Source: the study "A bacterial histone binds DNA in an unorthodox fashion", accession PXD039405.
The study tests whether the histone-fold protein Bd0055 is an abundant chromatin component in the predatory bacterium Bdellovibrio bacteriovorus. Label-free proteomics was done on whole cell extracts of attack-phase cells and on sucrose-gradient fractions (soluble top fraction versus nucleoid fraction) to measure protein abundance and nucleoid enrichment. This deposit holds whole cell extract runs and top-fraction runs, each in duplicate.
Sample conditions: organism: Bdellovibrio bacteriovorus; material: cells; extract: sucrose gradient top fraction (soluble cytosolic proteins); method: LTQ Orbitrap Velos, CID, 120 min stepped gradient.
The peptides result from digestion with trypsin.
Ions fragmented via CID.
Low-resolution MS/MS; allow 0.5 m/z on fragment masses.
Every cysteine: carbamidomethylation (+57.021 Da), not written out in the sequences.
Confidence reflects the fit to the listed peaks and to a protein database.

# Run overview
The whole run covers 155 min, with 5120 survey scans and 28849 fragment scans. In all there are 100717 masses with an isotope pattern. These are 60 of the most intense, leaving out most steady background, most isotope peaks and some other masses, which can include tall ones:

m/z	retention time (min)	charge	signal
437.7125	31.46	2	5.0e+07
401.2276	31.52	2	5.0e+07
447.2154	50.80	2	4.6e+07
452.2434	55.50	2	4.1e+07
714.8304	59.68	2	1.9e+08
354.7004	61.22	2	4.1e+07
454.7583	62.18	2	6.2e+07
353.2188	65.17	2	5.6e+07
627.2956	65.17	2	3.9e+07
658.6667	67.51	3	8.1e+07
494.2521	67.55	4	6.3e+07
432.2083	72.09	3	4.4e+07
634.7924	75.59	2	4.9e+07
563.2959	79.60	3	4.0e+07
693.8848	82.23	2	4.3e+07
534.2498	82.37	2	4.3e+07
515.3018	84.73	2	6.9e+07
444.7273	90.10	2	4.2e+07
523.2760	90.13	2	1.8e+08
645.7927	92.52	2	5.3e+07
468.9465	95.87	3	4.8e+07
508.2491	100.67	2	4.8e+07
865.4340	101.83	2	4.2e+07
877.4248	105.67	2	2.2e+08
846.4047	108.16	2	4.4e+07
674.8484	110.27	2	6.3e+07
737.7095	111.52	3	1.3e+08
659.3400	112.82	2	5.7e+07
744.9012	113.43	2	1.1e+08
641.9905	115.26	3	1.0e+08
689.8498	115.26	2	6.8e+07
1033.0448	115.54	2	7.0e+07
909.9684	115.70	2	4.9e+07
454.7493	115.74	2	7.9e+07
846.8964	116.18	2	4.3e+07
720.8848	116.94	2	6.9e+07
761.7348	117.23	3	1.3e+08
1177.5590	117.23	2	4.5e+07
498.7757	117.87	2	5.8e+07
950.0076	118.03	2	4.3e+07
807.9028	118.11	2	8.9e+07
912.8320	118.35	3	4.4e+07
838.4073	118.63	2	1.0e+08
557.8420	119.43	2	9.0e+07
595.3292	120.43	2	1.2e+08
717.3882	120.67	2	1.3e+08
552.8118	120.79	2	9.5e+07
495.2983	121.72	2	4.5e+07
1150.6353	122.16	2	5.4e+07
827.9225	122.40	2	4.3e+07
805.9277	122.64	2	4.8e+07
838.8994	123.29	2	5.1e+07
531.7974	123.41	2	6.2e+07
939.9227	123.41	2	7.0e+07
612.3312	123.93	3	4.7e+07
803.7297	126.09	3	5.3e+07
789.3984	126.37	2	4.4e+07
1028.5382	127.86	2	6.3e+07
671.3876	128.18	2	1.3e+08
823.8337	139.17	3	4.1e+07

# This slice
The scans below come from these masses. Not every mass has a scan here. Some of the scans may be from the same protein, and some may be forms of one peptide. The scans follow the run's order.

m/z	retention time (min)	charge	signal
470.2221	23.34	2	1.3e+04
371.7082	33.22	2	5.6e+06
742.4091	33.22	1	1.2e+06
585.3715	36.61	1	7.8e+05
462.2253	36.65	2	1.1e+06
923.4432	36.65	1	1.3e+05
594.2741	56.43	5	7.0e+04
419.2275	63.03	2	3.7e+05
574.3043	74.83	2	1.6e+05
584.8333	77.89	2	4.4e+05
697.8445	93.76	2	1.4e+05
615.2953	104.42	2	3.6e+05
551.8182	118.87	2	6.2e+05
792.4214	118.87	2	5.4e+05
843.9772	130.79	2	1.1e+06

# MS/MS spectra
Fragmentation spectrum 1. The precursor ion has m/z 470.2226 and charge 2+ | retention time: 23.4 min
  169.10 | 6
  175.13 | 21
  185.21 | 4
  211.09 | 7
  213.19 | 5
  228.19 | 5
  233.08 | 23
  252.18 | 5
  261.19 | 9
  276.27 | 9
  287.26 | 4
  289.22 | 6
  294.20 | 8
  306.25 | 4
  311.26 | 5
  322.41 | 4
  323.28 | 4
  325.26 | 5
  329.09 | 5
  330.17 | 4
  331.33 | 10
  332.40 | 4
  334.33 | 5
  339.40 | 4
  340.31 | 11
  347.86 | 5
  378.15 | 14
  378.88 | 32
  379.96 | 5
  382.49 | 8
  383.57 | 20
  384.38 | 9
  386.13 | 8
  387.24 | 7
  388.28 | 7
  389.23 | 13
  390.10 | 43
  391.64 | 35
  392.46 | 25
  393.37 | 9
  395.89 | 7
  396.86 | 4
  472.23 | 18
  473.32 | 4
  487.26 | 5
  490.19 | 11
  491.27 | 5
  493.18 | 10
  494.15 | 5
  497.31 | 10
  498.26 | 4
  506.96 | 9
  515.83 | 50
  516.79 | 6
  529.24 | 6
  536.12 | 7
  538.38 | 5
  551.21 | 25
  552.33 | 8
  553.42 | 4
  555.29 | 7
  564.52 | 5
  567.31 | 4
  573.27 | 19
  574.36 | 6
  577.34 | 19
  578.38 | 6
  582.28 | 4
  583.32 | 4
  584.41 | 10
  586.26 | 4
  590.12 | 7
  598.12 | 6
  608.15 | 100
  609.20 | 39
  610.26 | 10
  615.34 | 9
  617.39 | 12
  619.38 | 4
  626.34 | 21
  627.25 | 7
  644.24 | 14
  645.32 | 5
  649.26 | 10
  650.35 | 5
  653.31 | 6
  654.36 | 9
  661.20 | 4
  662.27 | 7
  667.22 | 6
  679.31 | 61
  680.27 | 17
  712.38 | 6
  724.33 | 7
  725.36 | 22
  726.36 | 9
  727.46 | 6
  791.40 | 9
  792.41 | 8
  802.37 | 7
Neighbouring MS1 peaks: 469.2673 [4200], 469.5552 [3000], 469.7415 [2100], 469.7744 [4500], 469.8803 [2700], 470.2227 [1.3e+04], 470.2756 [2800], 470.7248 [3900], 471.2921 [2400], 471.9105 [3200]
Peak assignments:
- y1+, 175.13
- a2+, 233.08
- b2+, 261.19
- y2+, 276.27
- y5++, 340.31
- b3+, 389.23
- y4+, 551.21
- y4+ isotope, 552.33
- y5+, 679.31
- y5+ isotope, 680.27
Putative peptide: M[+15.9949]IQM[+15.9949]QTR [99%]
From: Large ribosomal subunit protein uL14 (rplN, Q6MJ24)

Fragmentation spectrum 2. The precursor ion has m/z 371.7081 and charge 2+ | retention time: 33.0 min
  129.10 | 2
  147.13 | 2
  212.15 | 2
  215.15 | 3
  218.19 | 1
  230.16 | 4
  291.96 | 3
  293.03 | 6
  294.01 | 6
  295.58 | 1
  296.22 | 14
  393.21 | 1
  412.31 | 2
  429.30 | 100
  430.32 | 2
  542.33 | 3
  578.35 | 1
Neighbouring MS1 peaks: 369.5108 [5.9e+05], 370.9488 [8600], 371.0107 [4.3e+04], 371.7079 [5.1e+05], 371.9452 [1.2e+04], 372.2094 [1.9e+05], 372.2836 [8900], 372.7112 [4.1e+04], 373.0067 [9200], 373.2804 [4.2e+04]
Peak assignments:
- y1+, 147.13
- y4++, 215.15
- y2+, 218.19
- b3-H2O+, 296.22
- y4+, 429.30
- y4+ isotope, 430.32
- y5+, 542.33
Putative peptide: EALPNAK [99%]
From: Large ribosomal subunit protein uL14 (rplN, Q6MJ24)

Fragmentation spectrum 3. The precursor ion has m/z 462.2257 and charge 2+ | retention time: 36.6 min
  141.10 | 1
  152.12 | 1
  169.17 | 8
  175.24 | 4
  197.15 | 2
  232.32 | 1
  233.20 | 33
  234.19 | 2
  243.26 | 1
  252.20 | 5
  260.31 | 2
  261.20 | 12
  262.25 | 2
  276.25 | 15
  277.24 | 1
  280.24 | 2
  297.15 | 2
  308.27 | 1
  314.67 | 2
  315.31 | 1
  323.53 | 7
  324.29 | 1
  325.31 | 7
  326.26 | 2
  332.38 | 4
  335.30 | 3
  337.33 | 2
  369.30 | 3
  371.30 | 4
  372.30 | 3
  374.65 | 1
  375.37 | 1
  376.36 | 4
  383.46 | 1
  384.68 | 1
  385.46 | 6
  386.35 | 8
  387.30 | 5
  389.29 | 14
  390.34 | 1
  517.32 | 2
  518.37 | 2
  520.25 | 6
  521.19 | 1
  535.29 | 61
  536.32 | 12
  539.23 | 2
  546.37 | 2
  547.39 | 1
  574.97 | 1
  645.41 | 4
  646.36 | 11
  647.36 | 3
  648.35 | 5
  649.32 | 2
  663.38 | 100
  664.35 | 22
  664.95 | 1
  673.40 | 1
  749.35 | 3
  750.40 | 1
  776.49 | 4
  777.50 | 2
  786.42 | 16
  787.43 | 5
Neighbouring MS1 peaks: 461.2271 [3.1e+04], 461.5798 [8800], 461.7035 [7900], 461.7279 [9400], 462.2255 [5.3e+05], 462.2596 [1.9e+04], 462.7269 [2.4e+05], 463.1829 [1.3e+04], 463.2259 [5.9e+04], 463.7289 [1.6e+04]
Compared with scan 1, the neutral mass is about 15.99 Da lighter. Shared peaks include that scan's b2+, b3+, y1+ and y2+. Shifted by that mass, divided by the ion's charge: scan 1's y4+ to 535.29, y5+ to 663.38, y5++ to 332.38.
Peak assignments:
- y1+, 175.24
- a2+, 233.20
- b2+, 261.20
- y2+, 276.25
- y5++, 332.38
- b3-H2O+, 371.30
- y3-H2O+, 386.35
- b3+, 389.29
- b3+ isotope, 390.34
- y4-H2O+, 517.32
- b4+, 520.25
- b4+ isotope, 521.19
- y4+, 535.29
- y4+ isotope, 536.32
- y5-H2O+, 645.41
- y5-NH3+, 646.36
- y5-NH3+ isotope, 647.36
- b5+, 648.35
- b5+ isotope, 649.32
- y5+, 663.38
- y5+ isotope, 664.35
- b6+, 749.35
- b6+ isotope, 750.40
- y6+, 776.49
- y6+ isotope, 777.50
Putative peptide: M[+15.9949]IQMQTR [99%]
From: Large ribosomal subunit protein uL14 (rplN, Q6MJ24)

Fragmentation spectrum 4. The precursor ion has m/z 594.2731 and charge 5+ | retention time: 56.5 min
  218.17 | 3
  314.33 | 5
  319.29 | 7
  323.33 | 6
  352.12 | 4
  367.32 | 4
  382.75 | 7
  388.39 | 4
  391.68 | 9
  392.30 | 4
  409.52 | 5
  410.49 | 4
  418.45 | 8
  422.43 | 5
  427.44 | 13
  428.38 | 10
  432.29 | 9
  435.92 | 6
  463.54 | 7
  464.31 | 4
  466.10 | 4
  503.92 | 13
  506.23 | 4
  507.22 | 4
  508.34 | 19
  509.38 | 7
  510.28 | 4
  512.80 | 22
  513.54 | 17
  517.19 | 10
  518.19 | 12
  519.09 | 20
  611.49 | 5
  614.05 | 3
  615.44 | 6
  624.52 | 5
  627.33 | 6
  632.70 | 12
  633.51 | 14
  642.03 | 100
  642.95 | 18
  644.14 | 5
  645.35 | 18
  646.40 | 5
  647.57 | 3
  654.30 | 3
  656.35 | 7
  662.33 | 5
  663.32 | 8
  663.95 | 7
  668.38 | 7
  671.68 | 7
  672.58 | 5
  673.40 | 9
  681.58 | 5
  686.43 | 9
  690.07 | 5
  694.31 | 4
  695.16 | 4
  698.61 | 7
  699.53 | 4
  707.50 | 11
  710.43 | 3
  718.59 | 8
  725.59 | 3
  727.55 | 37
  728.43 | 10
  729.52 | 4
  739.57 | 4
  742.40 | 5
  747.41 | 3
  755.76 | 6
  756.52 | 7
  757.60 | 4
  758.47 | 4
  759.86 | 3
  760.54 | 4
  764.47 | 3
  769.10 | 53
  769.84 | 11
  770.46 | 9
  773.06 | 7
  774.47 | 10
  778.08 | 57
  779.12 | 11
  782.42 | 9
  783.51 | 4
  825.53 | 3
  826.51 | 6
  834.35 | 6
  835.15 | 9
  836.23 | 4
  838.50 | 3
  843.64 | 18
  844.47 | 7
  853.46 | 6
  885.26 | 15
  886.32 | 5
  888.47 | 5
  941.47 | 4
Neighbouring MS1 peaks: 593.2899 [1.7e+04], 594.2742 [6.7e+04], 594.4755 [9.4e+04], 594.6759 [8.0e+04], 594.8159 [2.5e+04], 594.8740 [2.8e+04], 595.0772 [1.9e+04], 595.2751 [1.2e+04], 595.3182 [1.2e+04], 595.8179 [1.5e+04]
Peak assignments:
- y6++, 391.68
- y7++, 427.44
- y4+, 508.34
- y4+ isotope, 509.38
- b13+++, 519.09
- y11++ or b5+, 642.03
- y5+, 645.35
- y5+ isotope, 646.40
- y12++, 707.50
- b12++, 727.55
- b13-H2O++ or b20-H2O+++, 769.10
- b6+, 770.46
- b13++, 778.08
- y6+, 782.42
- y6+ isotope, 783.51
- b14++, 843.64
- y7+, 853.46
- b7+, 885.26
Putative peptide: NIREEQDSHSEQTMTQSIAHHTMTR [99%]
From: Uncharacterized protein (Bd3119, Q6MIN4)

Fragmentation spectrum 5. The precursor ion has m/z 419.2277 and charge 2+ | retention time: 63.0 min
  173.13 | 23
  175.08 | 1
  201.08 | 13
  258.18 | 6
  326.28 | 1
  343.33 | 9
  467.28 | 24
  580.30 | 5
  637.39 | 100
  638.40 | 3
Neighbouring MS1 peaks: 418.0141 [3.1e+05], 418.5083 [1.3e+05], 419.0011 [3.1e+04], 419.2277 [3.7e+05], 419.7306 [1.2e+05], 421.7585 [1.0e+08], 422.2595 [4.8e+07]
Peak assignments:
- a2+, 173.13
- y1+, 175.08
- b2+, 201.08
- b3+, 258.18
- a4+, 343.33
- y3+, 467.28
- y4+, 580.30
- y5+, 637.39
- y5+ isotope, 638.40
Putative peptide: SLGLYER [99%]
From: Uncharacterized protein (Bd3119, Q6MIN4)

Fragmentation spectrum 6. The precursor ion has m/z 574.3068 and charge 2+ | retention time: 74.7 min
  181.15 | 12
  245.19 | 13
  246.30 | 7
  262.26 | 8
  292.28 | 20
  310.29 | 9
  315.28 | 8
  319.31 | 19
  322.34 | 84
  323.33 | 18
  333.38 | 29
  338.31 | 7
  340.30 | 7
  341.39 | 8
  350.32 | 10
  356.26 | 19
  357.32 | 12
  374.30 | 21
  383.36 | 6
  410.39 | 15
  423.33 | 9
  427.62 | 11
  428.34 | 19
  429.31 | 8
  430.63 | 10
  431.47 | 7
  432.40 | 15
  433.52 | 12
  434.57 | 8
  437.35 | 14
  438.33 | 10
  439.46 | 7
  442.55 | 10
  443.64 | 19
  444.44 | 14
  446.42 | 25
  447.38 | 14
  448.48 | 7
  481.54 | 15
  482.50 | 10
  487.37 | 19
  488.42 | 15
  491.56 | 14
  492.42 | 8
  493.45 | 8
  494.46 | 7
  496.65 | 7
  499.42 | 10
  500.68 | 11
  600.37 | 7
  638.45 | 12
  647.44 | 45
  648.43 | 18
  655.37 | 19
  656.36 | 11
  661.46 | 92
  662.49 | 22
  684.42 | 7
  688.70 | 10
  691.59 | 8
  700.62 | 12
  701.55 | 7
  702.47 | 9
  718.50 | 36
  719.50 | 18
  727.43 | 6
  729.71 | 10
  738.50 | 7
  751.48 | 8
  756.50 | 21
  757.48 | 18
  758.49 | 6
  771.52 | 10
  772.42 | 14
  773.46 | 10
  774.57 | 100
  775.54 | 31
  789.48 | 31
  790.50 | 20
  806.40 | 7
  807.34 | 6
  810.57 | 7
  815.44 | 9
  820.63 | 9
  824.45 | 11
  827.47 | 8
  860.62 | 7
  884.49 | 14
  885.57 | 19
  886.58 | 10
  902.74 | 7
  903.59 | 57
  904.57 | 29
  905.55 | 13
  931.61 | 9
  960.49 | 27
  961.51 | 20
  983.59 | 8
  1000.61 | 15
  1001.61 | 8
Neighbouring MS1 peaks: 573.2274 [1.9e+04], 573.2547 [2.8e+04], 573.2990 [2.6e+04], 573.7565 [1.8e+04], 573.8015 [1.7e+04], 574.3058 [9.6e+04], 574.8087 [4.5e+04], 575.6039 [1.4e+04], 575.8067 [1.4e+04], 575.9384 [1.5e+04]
Peak assignments:
- b2+, 245.19
- y2+, 246.30
- y3-H2O+, 315.28
- y6-H2O++, 322.34
- y3+, 333.38
- b3-H2O+, 356.26
- b3+, 374.30
- y4+, 446.42
- b4+, 487.37
- y6+, 661.46
- y6+ isotope, 662.49
- b6-H2O+, 684.42
- b6+, 702.47
- y7+, 774.57
- y7+ isotope, 775.54
- b7+, 815.44
- b8-H2O+, 884.49
- y8-H2O+ or b8-NH3+, 885.57
- y8+, 903.59
- y8+ isotope, 904.57
- b9-H2O+, 983.59
- y9+, 1000.61
- b9+, 1001.61
Putative peptide: M[+15.9949]PELSQISVK [99%]
From: Uncharacterized protein (Bd3119, Q6MIN4)

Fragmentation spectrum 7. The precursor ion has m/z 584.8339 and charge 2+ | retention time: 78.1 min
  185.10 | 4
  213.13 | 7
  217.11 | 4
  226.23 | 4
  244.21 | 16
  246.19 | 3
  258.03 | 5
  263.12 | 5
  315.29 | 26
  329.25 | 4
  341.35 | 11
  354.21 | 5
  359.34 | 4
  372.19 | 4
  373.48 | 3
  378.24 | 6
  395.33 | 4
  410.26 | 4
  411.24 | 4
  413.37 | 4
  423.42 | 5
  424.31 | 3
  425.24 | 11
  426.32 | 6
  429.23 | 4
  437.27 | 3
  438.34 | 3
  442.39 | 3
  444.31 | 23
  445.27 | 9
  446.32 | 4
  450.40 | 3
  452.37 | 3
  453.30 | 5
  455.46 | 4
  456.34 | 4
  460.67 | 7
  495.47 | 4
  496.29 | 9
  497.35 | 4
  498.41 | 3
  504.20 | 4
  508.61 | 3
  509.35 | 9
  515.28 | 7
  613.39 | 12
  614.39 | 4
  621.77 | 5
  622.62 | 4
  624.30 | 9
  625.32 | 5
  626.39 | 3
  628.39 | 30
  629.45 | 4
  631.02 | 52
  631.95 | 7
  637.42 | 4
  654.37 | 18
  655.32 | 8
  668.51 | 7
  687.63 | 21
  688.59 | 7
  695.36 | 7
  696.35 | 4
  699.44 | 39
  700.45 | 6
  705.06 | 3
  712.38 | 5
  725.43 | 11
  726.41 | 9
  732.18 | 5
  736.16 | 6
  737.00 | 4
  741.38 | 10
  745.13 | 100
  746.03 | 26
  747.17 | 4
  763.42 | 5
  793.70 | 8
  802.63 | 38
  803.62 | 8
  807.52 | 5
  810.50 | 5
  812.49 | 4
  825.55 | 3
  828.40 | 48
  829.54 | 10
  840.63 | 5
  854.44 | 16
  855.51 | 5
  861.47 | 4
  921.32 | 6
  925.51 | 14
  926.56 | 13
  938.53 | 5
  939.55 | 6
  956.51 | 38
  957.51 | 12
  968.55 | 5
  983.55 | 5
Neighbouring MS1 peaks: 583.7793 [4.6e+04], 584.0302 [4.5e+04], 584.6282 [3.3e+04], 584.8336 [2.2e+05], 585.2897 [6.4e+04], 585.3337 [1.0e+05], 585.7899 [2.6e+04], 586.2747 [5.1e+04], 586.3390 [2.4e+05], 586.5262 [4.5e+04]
Peak assignments:
- a2+, 185.10
- b2+, 213.13
- y2+, 244.21
- y3+, 315.29
- b3+ or y7-H2O++, 341.35
- y4+, 444.31
- y4+ isotope, 445.27
- b4-NH3+, 453.30
- y5+, 515.28
- y6+, 628.39
- y6+ isotope, 629.45
- b6-NH3+, 637.42
- b6+, 654.37
- b6+ isotope, 655.32
- y7+, 699.44
- y7+ isotope, 700.45
- b7+, 725.43
- y8-H2O+, 810.50
- y8+, 828.40
- y8+ isotope, 829.54
- b8+, 854.44
- b8+ isotope, 855.51
- b9+, 925.51
- y9-H2O+, 938.53
- y9+, 956.51
- y9+ isotope, 957.51
Putative peptide: VLQEALAEAPK [99%]
From: Uncharacterized protein (Bd3119, Q6MIN4)

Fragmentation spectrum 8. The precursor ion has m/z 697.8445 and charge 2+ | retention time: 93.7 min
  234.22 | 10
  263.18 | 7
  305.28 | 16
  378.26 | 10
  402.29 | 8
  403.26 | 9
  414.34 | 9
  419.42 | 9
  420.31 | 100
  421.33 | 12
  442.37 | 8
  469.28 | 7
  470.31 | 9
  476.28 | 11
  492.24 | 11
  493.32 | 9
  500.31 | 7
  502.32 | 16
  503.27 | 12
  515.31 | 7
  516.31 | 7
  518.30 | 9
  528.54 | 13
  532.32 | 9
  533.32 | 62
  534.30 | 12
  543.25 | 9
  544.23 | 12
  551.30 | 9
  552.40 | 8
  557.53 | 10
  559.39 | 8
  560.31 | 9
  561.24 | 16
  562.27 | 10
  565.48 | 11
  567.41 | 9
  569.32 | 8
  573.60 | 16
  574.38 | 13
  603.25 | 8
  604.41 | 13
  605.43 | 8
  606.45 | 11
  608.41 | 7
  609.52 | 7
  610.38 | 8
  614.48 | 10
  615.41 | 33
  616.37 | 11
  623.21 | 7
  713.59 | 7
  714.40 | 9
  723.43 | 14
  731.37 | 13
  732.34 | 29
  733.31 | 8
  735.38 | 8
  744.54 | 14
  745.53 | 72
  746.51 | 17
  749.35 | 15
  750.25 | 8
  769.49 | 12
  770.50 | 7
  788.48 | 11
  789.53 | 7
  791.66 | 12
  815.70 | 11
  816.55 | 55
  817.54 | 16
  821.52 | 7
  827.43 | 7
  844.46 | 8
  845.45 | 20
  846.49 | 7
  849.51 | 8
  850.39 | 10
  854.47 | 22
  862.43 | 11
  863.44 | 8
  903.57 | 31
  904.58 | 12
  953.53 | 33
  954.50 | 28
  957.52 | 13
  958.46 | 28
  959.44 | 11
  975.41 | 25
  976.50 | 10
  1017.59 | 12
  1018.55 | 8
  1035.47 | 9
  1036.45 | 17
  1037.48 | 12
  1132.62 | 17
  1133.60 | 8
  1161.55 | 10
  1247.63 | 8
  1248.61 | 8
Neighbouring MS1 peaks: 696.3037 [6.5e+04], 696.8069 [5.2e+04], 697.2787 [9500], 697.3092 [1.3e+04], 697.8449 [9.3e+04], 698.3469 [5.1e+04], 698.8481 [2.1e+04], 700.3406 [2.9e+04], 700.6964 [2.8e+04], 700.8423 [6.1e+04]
Peak assignments:
- y2+, 234.22
- b2+, 263.18
- y3+, 305.28
- b3+, 378.26
- y4-H2O+, 402.29
- y4-NH3+, 403.26
- y4+, 420.31
- y4+ isotope, 421.33
- b4+, 492.24
- y10-H2O++, 500.31
- y5-H2O+, 515.31
- y5+, 533.32
- y5+ isotope, 534.30
- a5+, 551.30
- b5-H2O+, 561.24
- y12-H2O++, 615.41
- b7-H2O+, 731.37
- b7-NH3+, 732.34
- b7-NH3+ isotope, 733.31
- y7+, 745.53
- y7+ isotope, 746.51
- b7+, 749.35
- b7+ isotope, 750.25
- y8+, 816.55
- y8+ isotope, 817.54
- b8-H2O+, 844.46
- b8-NH3+, 845.45
- b8-NH3+ isotope, 846.49
- b8+, 862.43
- b8+ isotope, 863.44
- y9+, 903.57
- y9+ isotope, 904.58
- b9-H2O+, 957.52
- b9-NH3+, 958.46
- b9-NH3+ isotope, 959.44
- y10+, 1017.59
- y10+ isotope, 1018.55
- y11+, 1132.62
- b11+, 1161.55
- y12+, 1247.63
- b12+, 1248.61
Putative peptide: FDDNSAVLIN[+0.9840]ASK [95%]
From: Large ribosomal subunit protein uL14 (rplN, Q6MJ24)

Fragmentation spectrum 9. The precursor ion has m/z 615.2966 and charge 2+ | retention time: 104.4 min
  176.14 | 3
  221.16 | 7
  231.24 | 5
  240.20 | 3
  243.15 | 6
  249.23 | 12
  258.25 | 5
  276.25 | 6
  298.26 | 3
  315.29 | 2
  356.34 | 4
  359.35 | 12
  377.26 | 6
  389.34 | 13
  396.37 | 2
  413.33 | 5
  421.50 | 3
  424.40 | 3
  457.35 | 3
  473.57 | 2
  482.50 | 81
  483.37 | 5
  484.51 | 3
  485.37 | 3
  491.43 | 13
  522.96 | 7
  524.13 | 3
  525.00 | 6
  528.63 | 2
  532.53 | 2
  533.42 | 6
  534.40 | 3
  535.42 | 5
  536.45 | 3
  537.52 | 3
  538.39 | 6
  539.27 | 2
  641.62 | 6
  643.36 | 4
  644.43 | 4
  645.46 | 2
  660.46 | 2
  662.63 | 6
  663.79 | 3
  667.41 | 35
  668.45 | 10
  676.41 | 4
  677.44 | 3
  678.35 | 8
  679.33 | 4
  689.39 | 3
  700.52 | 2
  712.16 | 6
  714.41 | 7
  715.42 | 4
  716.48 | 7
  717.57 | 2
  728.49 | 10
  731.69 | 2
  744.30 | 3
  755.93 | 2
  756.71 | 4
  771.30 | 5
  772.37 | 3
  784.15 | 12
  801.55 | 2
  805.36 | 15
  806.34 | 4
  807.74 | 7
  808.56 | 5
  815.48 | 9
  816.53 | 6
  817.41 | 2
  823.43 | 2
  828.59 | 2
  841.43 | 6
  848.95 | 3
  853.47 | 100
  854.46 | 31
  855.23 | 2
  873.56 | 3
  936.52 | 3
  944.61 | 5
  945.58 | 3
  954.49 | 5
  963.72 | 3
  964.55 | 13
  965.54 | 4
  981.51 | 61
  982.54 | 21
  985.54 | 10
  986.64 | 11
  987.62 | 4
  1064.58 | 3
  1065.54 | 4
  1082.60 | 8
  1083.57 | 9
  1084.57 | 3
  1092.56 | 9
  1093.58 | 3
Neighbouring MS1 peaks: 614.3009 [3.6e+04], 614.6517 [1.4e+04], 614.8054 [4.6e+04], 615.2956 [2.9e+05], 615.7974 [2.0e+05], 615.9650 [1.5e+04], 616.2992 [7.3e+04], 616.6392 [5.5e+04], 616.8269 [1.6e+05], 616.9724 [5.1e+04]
Peak assignments:
- a2+, 221.16
- b2-H2O+, 231.24
- b2+, 249.23
- y2-H2O+, 258.25
- y2+, 276.25
- b3-H2O+, 359.35
- b3+, 377.26
- y3+, 389.34
- y7-H2O++, 482.50
- y7++, 491.43
- y5+, 667.41
- y5+ isotope, 668.45
- b5+, 678.35
- b5+ isotope, 679.33
- b6-H2O+, 823.43
- b6+, 841.43
- y6+, 853.47
- y6+ isotope, 854.46
- b7-H2O+, 936.52
- b7+, 954.49
- y7-NH3+, 964.55
- y7-NH3+ isotope, 965.54
- y7+, 981.51
- y7+ isotope, 982.54
- y8-H2O+, 1064.58
- y8+, 1082.60
- b8+, 1083.57
- b8+ isotope, 1084.57
Putative peptide: FTQWDYLEK [99%]
From: Uncharacterized protein (Bd3119, Q6MIN4)

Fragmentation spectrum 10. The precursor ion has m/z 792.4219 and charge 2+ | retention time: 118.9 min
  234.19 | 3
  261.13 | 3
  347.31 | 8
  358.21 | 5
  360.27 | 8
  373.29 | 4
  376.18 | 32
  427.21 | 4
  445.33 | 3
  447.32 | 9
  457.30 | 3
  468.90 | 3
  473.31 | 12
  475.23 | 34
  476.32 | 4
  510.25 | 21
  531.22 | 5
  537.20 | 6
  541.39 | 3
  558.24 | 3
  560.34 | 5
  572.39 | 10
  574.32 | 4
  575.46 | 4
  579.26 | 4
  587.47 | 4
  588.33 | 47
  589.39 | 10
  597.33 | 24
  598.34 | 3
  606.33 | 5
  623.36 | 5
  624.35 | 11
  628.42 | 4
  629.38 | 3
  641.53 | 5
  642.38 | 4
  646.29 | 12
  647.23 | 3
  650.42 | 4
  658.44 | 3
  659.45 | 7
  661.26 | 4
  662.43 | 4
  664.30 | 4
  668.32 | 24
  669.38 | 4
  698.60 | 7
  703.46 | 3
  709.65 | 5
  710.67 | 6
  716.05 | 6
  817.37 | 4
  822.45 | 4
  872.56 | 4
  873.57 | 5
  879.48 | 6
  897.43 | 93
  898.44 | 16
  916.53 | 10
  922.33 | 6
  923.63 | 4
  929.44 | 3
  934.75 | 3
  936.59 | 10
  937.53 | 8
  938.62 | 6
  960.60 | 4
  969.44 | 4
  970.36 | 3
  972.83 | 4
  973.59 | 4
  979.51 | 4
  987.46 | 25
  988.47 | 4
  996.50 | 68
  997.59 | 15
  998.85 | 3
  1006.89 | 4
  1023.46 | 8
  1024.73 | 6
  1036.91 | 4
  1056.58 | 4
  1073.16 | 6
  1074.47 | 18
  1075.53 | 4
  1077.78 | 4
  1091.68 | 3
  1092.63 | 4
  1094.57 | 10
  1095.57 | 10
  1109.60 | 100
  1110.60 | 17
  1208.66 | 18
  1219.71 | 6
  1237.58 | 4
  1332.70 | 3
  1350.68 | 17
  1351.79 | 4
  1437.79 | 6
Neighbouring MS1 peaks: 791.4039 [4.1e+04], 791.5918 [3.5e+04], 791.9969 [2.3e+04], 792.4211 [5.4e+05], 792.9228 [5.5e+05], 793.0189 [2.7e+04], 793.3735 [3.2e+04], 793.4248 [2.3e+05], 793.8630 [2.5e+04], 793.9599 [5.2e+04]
Peak assignments:
- y2+, 234.19
- y3+, 347.31
- b3-H2O+, 358.21
- b3+, 376.18
- a4+, 447.32
- b4+, 475.23
- b4+ isotope, 476.32
- y4+, 510.25
- a5+, 560.34
- y5-H2O+, 579.26
- b5+, 588.33
- b5+ isotope, 589.39
- y5+, 597.33
- y5+ isotope, 598.34
- y6-H2O+, 650.42
- a6+, 659.45
- y6+, 668.32
- y8-H2O+, 879.48
- y8+, 897.43
- b8+, 916.53
- b9-H2O+, 969.44
- b9-H2O+ isotope, 970.36
- y9-NH3+, 979.51
- b9+, 987.46
- b9+ isotope, 988.47
- y9+, 996.50
- y9+ isotope, 997.59
- b10-H2O+, 1056.58
- b10+, 1074.47
- b10+ isotope, 1075.53
- y10-H2O+, 1091.68
- y10-NH3+, 1092.63
- y10+, 1109.60
- y10+ isotope, 1110.60
- y11+, 1208.66
- b11+, 1237.58
- b12-H2O+, 1332.70
- b12+, 1350.68
- b12+ isotope, 1351.79
- b13+, 1437.79
Putative peptide: DPYVLVTQASYLSK [99%]
From: Uncharacterized protein (Bd3119, Q6MIN4)

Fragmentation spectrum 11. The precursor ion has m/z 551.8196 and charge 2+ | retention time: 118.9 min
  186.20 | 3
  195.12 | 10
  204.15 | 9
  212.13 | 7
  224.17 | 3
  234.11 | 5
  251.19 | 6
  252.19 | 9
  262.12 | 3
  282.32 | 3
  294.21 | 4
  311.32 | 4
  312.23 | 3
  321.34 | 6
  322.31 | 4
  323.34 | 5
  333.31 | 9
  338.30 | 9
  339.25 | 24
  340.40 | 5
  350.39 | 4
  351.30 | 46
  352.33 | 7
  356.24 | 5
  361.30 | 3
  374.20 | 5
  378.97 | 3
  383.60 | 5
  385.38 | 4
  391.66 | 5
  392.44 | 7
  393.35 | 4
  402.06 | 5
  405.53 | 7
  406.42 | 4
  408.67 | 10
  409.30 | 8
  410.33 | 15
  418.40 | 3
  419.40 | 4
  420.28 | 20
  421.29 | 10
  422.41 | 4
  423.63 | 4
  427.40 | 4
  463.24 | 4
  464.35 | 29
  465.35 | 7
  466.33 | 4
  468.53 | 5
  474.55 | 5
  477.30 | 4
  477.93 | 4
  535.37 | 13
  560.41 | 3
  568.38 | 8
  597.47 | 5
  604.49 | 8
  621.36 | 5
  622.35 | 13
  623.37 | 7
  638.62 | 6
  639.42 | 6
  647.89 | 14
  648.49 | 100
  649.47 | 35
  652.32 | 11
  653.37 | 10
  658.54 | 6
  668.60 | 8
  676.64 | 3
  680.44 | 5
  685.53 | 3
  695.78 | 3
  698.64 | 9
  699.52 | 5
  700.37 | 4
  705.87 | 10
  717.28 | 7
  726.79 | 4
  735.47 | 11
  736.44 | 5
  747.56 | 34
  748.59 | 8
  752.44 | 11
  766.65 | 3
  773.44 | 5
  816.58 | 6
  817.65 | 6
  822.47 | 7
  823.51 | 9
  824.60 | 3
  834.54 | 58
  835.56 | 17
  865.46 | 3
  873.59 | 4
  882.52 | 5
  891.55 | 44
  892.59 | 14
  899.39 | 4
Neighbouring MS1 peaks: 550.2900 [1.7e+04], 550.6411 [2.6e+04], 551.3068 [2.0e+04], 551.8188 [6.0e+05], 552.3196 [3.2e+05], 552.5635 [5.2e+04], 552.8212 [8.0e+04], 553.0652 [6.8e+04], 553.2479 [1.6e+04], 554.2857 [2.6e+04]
Peak assignments:
- y2-H2O+, 186.20
- b2-NH3+, 195.12
- y2+, 204.15
- b2+, 212.13
- b3-H2O+, 251.19
- b3-NH3+, 252.19
- y3-H2O+, 333.31
- b4-H2O+, 338.30
- b4-NH3+, 339.25
- y3+, 351.30
- y3+ isotope, 352.33
- b4+, 356.24
- y4+, 464.35
- y4+ isotope, 465.35
- y5+, 535.37
- b6+, 568.38
- b7-H2O+, 621.36
- b7-NH3+, 622.35
- b7-NH3+ isotope, 623.37
- b7+, 639.42
- y6+, 648.49
- y6+ isotope, 649.47
- b8-NH3+, 735.47
- b8-NH3+ isotope, 736.44
- y7+, 747.56
- y7+ isotope, 748.59
- b8+, 752.44
- y8-H2O+, 816.58
- y8+, 834.54
- y8+ isotope, 835.56
- y9-H2O+, 873.59
- b9-NH3+, 882.52
- y9+, 891.55
- y9+ isotope, 892.59
Putative peptide: NPGSVLALFGK [99%]
From: Uncharacterized protein (Bd3119, Q6MIN4)

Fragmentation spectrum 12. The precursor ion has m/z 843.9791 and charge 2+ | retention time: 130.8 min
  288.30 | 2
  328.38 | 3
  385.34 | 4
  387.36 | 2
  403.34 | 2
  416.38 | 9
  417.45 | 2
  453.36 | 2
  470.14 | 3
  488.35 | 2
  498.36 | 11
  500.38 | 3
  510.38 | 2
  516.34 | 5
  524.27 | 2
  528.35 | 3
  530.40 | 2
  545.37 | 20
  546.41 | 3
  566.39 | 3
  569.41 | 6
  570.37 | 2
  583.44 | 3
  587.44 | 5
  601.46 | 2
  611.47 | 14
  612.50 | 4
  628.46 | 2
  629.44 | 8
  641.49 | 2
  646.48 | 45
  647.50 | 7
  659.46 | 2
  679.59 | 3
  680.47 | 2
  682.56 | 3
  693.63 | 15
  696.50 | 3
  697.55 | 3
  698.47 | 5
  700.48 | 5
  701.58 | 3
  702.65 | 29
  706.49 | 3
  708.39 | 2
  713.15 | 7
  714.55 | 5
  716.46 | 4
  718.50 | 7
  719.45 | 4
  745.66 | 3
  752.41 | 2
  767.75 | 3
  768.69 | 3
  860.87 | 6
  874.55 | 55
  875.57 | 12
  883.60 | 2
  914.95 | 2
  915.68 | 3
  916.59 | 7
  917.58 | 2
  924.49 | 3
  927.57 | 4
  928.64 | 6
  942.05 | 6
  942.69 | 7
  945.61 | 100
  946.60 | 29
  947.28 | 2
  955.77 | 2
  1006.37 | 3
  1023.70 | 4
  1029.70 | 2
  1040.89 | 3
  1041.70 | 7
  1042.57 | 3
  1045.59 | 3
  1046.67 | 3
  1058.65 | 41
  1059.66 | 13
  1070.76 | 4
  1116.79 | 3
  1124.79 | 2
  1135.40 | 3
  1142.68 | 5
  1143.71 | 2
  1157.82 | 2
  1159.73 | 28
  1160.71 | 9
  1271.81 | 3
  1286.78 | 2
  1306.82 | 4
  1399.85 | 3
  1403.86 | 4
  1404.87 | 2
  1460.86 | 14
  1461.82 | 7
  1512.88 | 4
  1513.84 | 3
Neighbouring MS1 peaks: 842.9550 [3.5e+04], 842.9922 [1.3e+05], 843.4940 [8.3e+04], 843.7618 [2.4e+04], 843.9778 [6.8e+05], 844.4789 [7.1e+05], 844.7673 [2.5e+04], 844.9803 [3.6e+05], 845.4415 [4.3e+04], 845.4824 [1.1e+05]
Peak assignments:
- y2+, 288.30
- y3+, 416.38
- y3+ isotope, 417.45
- a5+, 500.38
- b5-H2O+, 510.38
- y4+, 545.37
- y4+ isotope, 546.41
- a6+, 601.46
- b6-H2O+, 611.47
- b6-H2O+ isotope, 612.50
- y5-H2O+, 628.46
- b6+, 629.44
- y5+, 646.48
- y5+ isotope, 647.50
- y12-H2O++, 693.63
- y12++, 702.65
- a7+, 714.55
- y7+, 874.55
- y7+ isotope, 875.57
- y8-H2O+, 927.57
- y8-NH3+, 928.64
- b9+, 942.69
- y8+, 945.61
- y8+ isotope, 946.60
- b10-H2O+, 1023.70
- b10+, 1041.70
- b10+ isotope, 1042.57
- y9+, 1058.65
- y9+ isotope, 1059.66
- b11-H2O+, 1124.79
- y10+, 1159.73
- y10+ isotope, 1160.71
- b12+, 1271.81
- y11+, 1306.82
- b13+, 1399.85
- y12+, 1403.86
- y12+ isotope, 1404.87
- y13+, 1460.86
- y13+ isotope, 1461.82
- b14+, 1512.88
- b14+ isotope, 1513.84
Putative peptide: ILGPFTLAEVTEQLR [99%]
From: Uncharacterized protein (Bd3119, Q6MIN4)

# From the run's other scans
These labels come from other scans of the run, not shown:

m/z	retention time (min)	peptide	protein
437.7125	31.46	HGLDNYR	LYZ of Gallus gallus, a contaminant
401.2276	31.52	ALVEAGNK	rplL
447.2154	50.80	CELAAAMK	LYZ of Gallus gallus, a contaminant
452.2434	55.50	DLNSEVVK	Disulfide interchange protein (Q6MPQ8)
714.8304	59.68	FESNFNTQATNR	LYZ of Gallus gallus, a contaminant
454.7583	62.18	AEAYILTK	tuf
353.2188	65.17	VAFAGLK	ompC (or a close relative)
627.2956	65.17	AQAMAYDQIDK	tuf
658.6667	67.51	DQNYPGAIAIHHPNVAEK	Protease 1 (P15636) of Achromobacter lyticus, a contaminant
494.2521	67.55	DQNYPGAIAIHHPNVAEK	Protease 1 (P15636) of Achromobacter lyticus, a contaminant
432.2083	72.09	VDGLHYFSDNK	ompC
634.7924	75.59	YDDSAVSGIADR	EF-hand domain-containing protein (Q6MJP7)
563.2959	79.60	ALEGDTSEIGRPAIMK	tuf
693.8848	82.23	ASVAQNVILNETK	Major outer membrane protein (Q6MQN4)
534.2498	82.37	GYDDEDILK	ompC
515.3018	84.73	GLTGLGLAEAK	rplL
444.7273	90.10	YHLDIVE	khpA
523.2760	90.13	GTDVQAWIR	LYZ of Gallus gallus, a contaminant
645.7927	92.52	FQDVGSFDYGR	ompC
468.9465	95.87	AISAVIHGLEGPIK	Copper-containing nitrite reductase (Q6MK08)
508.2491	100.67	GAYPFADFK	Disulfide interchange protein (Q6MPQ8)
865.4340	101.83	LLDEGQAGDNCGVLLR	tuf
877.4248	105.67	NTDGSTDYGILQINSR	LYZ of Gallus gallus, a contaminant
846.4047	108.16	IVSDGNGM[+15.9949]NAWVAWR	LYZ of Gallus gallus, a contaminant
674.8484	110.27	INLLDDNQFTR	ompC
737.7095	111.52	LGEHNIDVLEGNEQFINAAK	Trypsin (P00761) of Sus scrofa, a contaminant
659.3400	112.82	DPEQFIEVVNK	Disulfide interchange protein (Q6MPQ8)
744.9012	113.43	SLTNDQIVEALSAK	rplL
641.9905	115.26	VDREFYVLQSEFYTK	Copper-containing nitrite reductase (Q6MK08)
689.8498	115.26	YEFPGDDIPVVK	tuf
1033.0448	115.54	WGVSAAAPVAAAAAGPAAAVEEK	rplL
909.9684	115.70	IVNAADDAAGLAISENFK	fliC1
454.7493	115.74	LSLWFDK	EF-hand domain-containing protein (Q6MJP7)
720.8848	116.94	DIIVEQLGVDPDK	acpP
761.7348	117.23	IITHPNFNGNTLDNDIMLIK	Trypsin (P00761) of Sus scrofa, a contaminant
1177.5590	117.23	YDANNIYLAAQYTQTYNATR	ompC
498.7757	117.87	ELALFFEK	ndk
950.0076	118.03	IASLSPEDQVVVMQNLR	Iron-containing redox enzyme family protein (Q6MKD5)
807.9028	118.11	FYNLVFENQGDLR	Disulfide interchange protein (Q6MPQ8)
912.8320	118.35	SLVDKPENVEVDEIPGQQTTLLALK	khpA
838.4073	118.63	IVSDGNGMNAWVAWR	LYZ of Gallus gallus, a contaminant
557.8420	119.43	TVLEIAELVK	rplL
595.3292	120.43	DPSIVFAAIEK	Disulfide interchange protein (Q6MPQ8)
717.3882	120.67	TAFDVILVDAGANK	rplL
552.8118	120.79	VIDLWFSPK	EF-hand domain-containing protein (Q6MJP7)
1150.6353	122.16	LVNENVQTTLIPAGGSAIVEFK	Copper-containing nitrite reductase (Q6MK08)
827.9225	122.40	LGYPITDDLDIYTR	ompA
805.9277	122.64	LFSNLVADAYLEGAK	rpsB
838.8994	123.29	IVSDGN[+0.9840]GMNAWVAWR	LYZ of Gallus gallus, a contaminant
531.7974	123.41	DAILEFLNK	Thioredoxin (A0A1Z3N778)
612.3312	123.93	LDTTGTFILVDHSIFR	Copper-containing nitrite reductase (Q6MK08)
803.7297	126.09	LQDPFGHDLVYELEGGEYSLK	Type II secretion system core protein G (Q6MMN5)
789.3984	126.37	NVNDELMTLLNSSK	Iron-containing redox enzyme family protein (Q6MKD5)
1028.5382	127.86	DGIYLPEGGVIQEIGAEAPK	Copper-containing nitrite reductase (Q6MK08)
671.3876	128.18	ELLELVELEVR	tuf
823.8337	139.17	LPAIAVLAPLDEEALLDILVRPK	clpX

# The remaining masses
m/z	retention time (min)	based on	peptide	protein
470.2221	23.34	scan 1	M[+15.9949]IQM[+15.9949]QTR	rplN
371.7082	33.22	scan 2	EALPNAK	rplN
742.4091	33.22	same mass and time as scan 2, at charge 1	EALPNAK	rplN
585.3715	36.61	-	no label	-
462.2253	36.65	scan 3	M[+15.9949]IQMQTR	rplN
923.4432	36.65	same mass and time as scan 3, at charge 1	M[+15.9949]IQMQTR	rplN
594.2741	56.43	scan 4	NIREEQDSHSEQTMTQSIAHHTMTR	Uncharacterized protein (Q6MIN4)
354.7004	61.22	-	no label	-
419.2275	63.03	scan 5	SLGLYER	Uncharacterized protein (Q6MIN4)
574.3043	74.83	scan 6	M[+15.9949]PELSQISVK	Uncharacterized protein (Q6MIN4)
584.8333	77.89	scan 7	VLQEALAEAPK	Uncharacterized protein (Q6MIN4)
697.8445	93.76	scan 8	FDDNSAVLIN[+0.9840]ASK	rplN
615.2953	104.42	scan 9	FTQWDYLEK	Uncharacterized protein (Q6MIN4)
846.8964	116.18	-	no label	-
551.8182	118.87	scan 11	NPGSVLALFGK	Uncharacterized protein (Q6MIN4)
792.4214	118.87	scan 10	DPYVLVTQASYLSK	Uncharacterized protein (Q6MIN4)
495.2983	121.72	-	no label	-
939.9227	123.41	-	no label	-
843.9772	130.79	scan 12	ILGPFTLAEVTEQLR	Uncharacterized protein (Q6MIN4)

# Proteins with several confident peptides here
- Scans 1, 2, 3 and 8: 3 peptides of Large ribosomal subunit protein uL14 (rplN, Q6MJ24). These scans cover residues 1-7, 45-51 and 79-91 of its 122 residues.
- Scans 4, 5, 6, 7, 9, 10, 11 and 12: 8 peptides of Uncharacterized protein (Bd3119, Q6MIN4). These scans cover residues 22-36, 68-92, 205-211, 330-340, 423-431, 466-490 and 503-512 of its 590 residues.